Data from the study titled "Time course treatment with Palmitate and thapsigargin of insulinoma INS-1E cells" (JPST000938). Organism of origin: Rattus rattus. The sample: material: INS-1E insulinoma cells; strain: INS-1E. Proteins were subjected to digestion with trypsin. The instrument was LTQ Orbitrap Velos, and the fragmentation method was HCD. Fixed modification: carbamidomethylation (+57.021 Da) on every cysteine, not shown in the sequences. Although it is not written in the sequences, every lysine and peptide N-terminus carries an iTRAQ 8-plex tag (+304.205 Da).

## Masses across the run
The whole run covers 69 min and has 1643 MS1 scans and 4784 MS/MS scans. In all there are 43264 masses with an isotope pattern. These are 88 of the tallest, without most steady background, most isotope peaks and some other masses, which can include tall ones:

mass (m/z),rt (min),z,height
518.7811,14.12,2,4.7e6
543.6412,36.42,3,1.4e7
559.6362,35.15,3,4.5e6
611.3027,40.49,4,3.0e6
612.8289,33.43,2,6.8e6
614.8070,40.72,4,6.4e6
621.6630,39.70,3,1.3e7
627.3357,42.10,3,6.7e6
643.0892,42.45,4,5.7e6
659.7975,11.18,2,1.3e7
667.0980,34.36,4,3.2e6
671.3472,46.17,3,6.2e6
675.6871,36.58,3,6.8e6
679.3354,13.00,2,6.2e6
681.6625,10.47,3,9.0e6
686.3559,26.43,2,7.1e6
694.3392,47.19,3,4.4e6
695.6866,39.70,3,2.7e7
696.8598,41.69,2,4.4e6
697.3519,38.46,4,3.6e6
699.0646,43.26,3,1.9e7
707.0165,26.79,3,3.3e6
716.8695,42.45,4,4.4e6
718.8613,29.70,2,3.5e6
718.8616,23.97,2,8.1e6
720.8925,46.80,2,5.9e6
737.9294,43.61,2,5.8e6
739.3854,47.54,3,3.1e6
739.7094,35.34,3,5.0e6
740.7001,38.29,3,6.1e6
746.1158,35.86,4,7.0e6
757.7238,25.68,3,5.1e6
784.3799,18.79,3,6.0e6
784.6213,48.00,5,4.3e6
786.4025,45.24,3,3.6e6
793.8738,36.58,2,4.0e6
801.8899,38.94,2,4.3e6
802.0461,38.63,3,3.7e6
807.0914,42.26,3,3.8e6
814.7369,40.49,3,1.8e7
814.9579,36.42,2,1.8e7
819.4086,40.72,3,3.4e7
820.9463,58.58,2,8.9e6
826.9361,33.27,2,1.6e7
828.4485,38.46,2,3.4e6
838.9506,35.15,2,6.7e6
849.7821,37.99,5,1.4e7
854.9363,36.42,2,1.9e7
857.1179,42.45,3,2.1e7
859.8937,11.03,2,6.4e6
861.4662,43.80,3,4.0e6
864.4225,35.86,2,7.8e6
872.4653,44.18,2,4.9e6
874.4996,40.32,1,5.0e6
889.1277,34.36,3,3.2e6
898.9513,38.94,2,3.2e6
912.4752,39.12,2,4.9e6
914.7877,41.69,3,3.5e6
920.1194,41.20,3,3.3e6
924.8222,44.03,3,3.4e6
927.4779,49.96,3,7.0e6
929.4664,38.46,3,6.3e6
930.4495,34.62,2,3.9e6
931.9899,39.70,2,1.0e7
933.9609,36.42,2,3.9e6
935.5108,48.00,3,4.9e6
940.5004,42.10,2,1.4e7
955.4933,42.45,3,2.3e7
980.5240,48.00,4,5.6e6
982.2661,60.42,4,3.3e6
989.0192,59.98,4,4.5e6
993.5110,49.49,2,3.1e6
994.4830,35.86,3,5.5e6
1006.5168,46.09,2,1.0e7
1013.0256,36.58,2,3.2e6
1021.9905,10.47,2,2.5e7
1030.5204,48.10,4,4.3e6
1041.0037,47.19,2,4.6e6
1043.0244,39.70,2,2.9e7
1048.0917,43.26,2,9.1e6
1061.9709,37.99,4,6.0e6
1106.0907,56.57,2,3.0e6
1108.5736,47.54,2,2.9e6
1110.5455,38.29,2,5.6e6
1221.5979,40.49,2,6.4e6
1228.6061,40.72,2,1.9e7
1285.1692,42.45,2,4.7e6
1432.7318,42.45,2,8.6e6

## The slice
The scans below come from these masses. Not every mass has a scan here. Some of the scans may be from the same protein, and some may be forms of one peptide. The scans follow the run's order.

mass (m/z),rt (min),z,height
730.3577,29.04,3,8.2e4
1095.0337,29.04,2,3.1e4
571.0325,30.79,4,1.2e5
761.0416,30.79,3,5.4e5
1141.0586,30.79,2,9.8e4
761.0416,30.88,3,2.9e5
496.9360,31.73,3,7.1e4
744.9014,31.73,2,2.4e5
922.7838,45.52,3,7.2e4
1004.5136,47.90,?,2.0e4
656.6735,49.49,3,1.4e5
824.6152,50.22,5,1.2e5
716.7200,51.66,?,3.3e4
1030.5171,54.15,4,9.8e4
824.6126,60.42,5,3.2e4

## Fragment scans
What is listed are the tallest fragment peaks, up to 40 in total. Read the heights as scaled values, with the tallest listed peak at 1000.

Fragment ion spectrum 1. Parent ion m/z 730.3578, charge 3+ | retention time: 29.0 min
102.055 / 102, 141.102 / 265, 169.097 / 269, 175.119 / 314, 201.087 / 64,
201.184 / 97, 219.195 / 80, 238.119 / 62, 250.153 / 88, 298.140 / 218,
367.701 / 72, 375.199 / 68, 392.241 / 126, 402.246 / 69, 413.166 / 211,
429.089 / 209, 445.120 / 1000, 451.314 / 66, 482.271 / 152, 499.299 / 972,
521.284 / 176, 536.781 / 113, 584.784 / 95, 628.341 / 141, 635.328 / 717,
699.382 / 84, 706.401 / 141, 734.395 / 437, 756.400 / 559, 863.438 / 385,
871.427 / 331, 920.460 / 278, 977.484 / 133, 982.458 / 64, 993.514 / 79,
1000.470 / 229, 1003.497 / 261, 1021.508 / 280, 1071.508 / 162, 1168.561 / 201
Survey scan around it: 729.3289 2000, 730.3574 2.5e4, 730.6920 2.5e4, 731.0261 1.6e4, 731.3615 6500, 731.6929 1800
Proposed peptide: SENVEGTPAEDGAEPGGLR (0.99)
Peak identities: E immonium at 102.06; internal PA-CO at 141.10; internal PA at 169.10; y1 at 175.12; internal AE at 201.09; y5(2+) at 250.15; internal PAE at 298.14; b1 at 392.24; y4 at 402.25; internal PAED at 413.17; y5-NH3 at 482.27; y5 at 499.30; b2 at 521.28; y12(2+) at 584.78; y6 at 628.34; b3 at 635.33; y7 at 699.38; a4 at 706.40; b4 at 734.40; y8 at 756.40; b5 at 863.44; y9 at 871.43; b6 at 920.46; y10-H2O at 982.46; a7 at 993.51; y10 at 1000.47; b7-H2O at 1003.50; b7 at 1021.51; y11 at 1071.51; y12 at 1168.56

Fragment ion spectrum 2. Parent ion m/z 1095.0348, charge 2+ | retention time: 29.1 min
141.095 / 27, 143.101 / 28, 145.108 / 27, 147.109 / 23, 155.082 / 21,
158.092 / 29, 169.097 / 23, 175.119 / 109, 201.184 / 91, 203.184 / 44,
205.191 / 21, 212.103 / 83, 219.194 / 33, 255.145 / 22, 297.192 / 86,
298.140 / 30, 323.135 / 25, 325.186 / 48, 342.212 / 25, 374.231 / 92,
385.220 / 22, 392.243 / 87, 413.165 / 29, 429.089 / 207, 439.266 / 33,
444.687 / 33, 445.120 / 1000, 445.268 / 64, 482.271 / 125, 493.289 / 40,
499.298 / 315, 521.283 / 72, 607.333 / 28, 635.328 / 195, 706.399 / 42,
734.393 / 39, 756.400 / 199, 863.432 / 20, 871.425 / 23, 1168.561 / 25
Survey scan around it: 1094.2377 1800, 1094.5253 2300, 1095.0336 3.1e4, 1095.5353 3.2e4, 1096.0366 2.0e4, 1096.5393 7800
The same neutral mass as scan 1, in a different charge state and at about the same time. Recurring here: scan 1's b3, b4, b5, y1, y5, y8, y9 and y12.
Proposed peptide: SENVEGTPAEDGAEPGGLR (0.99)
Peak identities: y1-NH3 at 158.09; y1 at 175.12; internal PGG at 212.10; internal PAE at 298.14; internal PGGL at 325.19; y4-NH3 at 385.22; b1 at 392.24; internal PAED at 413.17; y5-NH3 at 482.27; a2 at 493.29; y5 at 499.30; b2 at 521.28; a3 at 607.33; b3 at 635.33; a4 at 706.40; b4 at 734.39; y8 at 756.40; b5 at 863.43; y9 at 871.43; y12 at 1168.56

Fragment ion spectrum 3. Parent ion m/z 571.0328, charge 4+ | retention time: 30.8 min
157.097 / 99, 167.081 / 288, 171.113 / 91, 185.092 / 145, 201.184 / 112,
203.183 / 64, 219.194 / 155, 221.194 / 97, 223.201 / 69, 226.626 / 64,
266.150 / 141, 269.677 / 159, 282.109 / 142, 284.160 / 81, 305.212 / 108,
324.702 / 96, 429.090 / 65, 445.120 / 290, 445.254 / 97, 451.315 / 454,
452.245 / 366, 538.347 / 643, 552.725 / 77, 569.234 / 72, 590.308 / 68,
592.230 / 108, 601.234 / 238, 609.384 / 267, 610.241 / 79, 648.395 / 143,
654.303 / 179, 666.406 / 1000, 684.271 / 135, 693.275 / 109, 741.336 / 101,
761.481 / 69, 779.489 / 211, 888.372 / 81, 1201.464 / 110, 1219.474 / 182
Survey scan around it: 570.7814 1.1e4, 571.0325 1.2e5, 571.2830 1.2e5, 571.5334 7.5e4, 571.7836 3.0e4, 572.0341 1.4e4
Proposed peptide: M(+15.99)SDSM(+15.99)DTDPSVLGASK (0.99)
Peak identities: internal PS-CO at 157.10; internal PS-H2O at 167.08; internal LG at 171.11; internal PS at 185.09; internal PSV-H2O at 266.15; y2(2+) at 269.68; internal PSV at 284.16; cleaved tag at 305.21; y4-H2O(2+) at 324.70; y1 at 451.32; b1 at 452.25; y2 at 538.35; b3-CH4SO at 590.31; y3 at 609.38; y4-H2O at 648.40; b3 at 654.30; y4 at 666.41; b4 at 741.34; y5-H2O at 761.48; y5 at 779.49; b5 at 888.37; b8-H2O at 1201.46; b8 at 1219.47

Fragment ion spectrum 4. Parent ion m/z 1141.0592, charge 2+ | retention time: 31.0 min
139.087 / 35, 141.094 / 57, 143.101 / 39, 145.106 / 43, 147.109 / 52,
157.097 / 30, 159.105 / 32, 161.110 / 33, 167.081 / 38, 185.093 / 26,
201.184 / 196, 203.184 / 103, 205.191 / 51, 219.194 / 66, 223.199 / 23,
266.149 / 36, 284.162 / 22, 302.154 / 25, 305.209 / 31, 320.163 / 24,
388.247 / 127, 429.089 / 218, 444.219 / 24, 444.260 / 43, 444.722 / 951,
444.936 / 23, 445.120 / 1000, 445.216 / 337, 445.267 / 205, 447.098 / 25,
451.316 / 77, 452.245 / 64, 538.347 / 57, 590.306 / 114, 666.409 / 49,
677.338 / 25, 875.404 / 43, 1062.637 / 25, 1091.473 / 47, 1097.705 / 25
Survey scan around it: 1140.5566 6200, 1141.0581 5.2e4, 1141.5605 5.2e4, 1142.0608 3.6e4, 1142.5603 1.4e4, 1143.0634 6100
The same neutral mass as scan 3, at another charge and at about the same time. Shared peaks include scan 3's b1, y1, y2 and y4.
Proposed peptide: M(+15.99)SDSM(+15.99)DTDPSVLGASK (0.90)
Peak identities: cleaved tag at 305.21; y1 at 451.32; b1 at 452.25; y2 at 538.35; b3-CH4SO at 590.31; y4 at 666.41; b4-CH4SO at 677.34; y8 at 1062.64

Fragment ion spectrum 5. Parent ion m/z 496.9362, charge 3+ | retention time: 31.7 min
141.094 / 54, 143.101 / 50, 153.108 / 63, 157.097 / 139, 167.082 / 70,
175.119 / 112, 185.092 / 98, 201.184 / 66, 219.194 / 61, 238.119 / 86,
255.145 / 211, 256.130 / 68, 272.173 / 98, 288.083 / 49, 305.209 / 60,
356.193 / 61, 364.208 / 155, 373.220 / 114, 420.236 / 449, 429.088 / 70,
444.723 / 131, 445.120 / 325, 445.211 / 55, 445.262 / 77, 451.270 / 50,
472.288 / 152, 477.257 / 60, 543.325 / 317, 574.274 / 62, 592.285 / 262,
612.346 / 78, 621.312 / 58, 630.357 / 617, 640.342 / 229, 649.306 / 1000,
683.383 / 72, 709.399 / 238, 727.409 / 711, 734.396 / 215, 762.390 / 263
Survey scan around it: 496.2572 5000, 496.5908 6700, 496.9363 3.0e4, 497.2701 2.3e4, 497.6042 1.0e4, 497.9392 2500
Proposed peptide: N(+0.98)GDGLPSAVTPR (0.99)
Peak identities: internal PS-CO at 157.10; internal PS-H2O at 167.08; y1 at 175.12; internal PS at 185.09; internal PSA-H2O at 238.12; y2-NH3 at 255.15; internal PSA at 256.13; y2 at 272.17; cleaved tag at 305.21; y3-NH3 at 356.19; y7(2+) at 364.21; y3 at 373.22; b1 at 420.24; y4 at 472.29; b2 at 477.26; y5 at 543.33; b3-H2O at 574.27; b3 at 592.29; y6-H2O at 612.35; a4 at 621.31; y6 at 630.36; b4 at 649.31; y7-H2O at 709.40; y7 at 727.41; a5 at 734.40; b5 at 762.39

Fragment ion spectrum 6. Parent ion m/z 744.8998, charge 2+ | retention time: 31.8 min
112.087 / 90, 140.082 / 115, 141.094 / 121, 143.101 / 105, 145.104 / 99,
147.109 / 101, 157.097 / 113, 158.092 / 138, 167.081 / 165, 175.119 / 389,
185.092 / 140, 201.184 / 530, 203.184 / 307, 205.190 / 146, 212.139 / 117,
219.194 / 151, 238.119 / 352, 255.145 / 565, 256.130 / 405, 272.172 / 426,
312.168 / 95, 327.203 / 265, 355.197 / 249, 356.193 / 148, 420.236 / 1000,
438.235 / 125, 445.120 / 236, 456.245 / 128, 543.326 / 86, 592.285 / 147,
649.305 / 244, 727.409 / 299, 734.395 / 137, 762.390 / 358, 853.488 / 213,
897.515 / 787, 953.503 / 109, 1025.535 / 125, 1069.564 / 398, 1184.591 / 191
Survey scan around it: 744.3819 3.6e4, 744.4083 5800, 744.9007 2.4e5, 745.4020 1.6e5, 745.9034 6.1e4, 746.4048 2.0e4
Same neutral mass as scan 5, at another charge and at about the same time. The peaks in common include that scan's b1, b3, b4, b5, y1, y2, y5 and y7.
Proposed peptide: N(+0.98)GDGLPSAVTPR (0.99)
Peak identities: R-NH3 immonium at 112.09; internal PS-CO at 157.10; y1-NH3 at 158.09; internal PS-H2O at 167.08; y1 at 175.12; internal PS at 185.09; internal PSA-H2O at 238.12; y2-NH3 at 255.15; internal PSA at 256.13; y2 at 272.17; internal GLPS at 355.20; y3-NH3 at 356.19; b1 at 420.24; internal PSAVT at 456.25; y5 at 543.33; b3 at 592.29; b4 at 649.31; y7 at 727.41; a5 at 734.40; b5 at 762.39; y9 at 897.52; y11 at 1069.56

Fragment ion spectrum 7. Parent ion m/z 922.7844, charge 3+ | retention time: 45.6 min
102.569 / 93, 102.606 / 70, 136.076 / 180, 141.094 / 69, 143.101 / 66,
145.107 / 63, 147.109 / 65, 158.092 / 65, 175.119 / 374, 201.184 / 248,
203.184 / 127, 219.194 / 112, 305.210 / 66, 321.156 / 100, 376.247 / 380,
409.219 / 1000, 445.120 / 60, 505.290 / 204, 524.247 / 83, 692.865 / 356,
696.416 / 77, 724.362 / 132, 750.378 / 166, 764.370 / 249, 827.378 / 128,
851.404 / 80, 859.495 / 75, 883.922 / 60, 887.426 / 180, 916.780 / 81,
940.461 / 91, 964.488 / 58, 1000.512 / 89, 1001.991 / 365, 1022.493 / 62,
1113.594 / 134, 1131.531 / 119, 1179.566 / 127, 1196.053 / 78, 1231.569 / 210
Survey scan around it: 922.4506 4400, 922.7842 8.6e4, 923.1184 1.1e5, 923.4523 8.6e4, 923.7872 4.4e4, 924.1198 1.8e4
Proposed peptide: AESGDSLSSEDRDLLYSIDAYR (0.99)
Peak identities: Y immonium at 136.08; y1-NH3 at 158.09; y1 at 175.12; cleaved tag at 305.21; y2-NH3 at 321.16; b1 at 376.25; y3 at 409.22; b2 at 505.29; y4 at 524.25; y11(2+) at 692.87; y6 at 724.36; y12(2+) at 750.38; b5 at 764.37; b13(2+) at 827.38; b6 at 851.40; b14(2+) at 883.92; y7 at 887.43; prec-H2O(3+) at 916.78; b15(2+) at 940.46; b7 at 964.49; y8 at 1000.51; y17(2+) at 1001.99; y9 at 1113.59; y20(2+) at 1131.53; b19(2+) at 1179.57; y21(2+) at 1196.05

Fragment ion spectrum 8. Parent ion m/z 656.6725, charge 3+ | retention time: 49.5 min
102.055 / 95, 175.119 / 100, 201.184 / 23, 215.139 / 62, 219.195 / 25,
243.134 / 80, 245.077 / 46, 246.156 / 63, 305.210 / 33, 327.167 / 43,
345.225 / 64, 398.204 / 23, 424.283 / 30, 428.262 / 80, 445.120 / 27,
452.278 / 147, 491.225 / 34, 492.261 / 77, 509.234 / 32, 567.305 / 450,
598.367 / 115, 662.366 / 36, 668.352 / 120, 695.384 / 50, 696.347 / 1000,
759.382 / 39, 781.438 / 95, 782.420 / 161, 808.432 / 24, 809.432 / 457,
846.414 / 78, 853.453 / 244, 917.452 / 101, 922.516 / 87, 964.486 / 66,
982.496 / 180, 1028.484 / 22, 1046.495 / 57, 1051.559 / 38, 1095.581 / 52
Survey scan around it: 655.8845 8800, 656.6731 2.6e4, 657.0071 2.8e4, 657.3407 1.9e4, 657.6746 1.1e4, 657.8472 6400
Proposed peptide: FDEILEASD(-18.01)GIM(+15.99)VAR (0.70); else FDEILEAS(-18.01)DGIM(+15.99)VAR (0.20)
Positional isomers that this scan does not fully resolve.
Peak identities, taking the likeliest candidate: E immonium at 102.06; y1 at 175.12; internal EI-CO at 215.14; internal EI at 243.13; internal DE at 245.08; y2 at 246.16; cleaved tag at 305.21; y3 at 345.23; a1 at 424.28; y4-CH4SO at 428.26; b1 at 452.28; y4 at 492.26; b2 at 567.31; y6-CH4SO at 598.37; y6 at 662.37; a3 at 668.35; y7-CH4SO at 695.38; b3 at 696.35; y7 at 759.38; a4 at 781.44; y8-CH4SO at 782.42; b4 at 809.43; y8 at 846.41; y9-CH4SO at 853.45; y9 at 917.45; b5 at 922.52; y10-CH4SO at 982.50; y10-H2O at 1028.48; y10 at 1046.50; b6 at 1051.56; y11-CH4SO at 1095.58

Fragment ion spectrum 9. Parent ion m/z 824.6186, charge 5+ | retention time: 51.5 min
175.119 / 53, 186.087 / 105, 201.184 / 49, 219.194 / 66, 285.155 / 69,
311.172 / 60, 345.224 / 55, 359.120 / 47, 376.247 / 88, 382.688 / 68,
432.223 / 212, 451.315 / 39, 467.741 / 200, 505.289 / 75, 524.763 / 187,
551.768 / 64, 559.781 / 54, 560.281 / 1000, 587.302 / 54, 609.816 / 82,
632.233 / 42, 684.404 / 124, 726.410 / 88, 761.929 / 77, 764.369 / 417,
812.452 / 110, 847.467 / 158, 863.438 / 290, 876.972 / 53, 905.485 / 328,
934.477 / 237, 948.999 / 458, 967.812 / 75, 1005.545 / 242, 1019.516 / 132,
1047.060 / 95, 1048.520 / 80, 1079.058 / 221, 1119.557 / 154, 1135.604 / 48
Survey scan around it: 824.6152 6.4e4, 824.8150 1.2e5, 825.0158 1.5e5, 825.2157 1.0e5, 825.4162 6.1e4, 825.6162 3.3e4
Proposed peptide: AEGSDVANAVLDGADCIM(+15.99)LSGETAKGDYPLEAVR (0.99)
Peak identities: y1 at 175.12; internal AN at 186.09; internal VAN at 285.16; y3 at 345.22; internal DGAD at 359.12; b1 at 376.25; b2 at 505.29; y6 at 684.40; y10(2+) at 726.41; y11(2+) at 761.93; b5 at 764.37; y12(2+) at 812.45; y7 at 847.47; b6 at 863.44; y13(2+) at 876.97; y14(2+) at 905.49; b7 at 934.48; y15(2+) at 949.00; y24(3+) at 967.81; y16(2+) at 1005.55; y9 at 1019.52; y17-CH4SO(2+) at 1047.06; b8 at 1048.52; y17(2+) at 1079.06; b9 at 1119.56; y18(2+) at 1135.60

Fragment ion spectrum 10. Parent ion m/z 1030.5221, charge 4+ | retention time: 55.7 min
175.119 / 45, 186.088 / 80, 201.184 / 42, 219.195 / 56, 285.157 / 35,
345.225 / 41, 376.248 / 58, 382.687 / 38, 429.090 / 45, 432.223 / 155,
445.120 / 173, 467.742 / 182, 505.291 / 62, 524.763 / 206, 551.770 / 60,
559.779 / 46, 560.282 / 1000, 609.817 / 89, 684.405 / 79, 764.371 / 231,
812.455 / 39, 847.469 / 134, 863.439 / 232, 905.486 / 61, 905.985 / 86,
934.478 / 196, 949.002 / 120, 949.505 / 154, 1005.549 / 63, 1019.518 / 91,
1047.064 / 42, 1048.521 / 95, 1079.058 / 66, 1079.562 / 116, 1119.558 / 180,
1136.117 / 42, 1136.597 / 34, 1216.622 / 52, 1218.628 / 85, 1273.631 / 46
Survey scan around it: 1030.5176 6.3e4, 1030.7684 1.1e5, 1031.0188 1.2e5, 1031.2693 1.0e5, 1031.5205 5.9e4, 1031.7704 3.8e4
Same neutral mass as scan 9, in a different charge state, but 4 min later. Recurring here: that scan's y6, y7, y9, y12(2+), y14(2+), y15(2+), y16(2+) and y17(2+).
Proposed peptide: AEGSDVANAVLDGADCIM(+15.99)LSGETAKGDYPLEAVR (0.99)
Peak identities: y1 at 175.12; internal AN at 186.09; internal VAN at 285.16; y3 at 345.23; b1 at 376.25; b2 at 505.29; y6 at 684.41; b5 at 764.37; y12(2+) at 812.46; y7 at 847.47; b6 at 863.44; y14(2+) at 905.49; y14(2+) isotope at 905.99; b7 at 934.48; y15(2+) at 949.00; y15(2+) isotope at 949.51; y16(2+) at 1005.55; y9 at 1019.52; y17-CH4SO(2+) at 1047.06; b8 at 1048.52; y17(2+) at 1079.06; y17(2+) isotope at 1079.56; b9 at 1119.56; b10 at 1218.63

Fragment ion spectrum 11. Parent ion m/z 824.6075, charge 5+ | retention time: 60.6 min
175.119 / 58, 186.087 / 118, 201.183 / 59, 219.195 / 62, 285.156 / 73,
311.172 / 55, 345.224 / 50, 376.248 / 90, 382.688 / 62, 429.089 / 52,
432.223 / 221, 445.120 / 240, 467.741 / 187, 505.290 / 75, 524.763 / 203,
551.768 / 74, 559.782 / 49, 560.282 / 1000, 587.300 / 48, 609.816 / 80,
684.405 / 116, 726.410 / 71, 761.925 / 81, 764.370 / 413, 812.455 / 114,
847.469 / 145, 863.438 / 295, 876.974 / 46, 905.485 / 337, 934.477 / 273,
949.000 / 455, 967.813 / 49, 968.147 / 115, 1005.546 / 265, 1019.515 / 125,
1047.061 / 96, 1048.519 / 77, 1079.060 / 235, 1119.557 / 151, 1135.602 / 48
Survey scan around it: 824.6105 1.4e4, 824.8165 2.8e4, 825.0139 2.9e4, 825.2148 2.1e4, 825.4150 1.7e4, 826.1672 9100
The same precursor as scan 9, but 9 min later. Recurring here: that scan's y12(2+), y13(2+), y14(2+), y15(2+), y16(2+), y17(2+), y18(2+) and y24(3+).
Proposed peptide: AEGSDVANAVLDGADCIM(+15.99)LSGETAKGDYPLEAVR (0.90)
Peak identities: y1 at 175.12; internal AN at 186.09; internal VAN at 285.16; y3 at 345.22; b1 at 376.25; b2 at 505.29; y6 at 684.41; y10(2+) at 726.41; y11(2+) at 761.93; b5 at 764.37; y12(2+) at 812.46; y7 at 847.47; b6 at 863.44; y13(2+) at 876.97; y14(2+) at 905.49; b7 at 934.48; y15(2+) at 949.00; y24(3+) at 967.81; y24(3+) isotope at 968.15; y16(2+) at 1005.55; y9 at 1019.52; y17-CH4SO(2+) at 1047.06; b8 at 1048.52; y17(2+) at 1079.06; b9 at 1119.56; y18(2+) at 1135.60

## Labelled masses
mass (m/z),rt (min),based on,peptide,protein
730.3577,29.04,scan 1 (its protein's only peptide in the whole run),SENVEGTPAEDGAEPGGLR,Top2a (rests on one peptide)
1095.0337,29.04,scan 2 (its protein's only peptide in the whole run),SENVEGTPAEDGAEPGGLR,Top2a (rests on one peptide)
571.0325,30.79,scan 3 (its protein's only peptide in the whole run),M(+15.99)SDSM(+15.99)DTDPSVLGASK,Rab3b (rests on one peptide)
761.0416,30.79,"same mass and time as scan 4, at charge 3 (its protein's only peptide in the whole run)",M(+15.99)SDSM(+15.99)DTDPSVLGASK,Rab3b (rests on one peptide)
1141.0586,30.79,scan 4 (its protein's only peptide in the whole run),M(+15.99)SDSM(+15.99)DTDPSVLGASK,Rab3b (rests on one peptide)
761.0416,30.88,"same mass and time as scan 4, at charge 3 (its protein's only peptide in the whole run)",M(+15.99)SDSM(+15.99)DTDPSVLGASK,Rab3b (rests on one peptide)
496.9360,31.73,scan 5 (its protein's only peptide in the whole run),N(+0.98)GDGLPSAVTPR,Nup188 (rests on one peptide)
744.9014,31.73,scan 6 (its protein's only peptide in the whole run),N(+0.98)GDGLPSAVTPR,Nup188 (rests on one peptide)
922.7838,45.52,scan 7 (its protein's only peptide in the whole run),AESGDSLSSEDRDLLYSIDAYR,Anln (rests on one peptide)
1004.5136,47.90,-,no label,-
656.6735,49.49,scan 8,FDEILEASD(-18.01)GIM(+15.99)VAR (site uncertain),Pkm
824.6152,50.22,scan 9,AEGSDVANAVLDGADCIM(+15.99)LSGETAKGDYPLEAVR,Pkm
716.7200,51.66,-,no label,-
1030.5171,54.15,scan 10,AEGSDVANAVLDGADCIM(+15.99)LSGETAKGDYPLEAVR,Pkm
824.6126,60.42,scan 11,AEGSDVANAVLDGADCIM(+15.99)LSGETAKGDYPLEAVR,Pkm

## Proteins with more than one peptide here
- Scans 8, 9, 10 and 11: 2 peptides of Pyruvate kinase PKM (Pkm, P11980, Rattus norvegicus). These scans cover residues 280-294 and 343-376 of its 531 residues.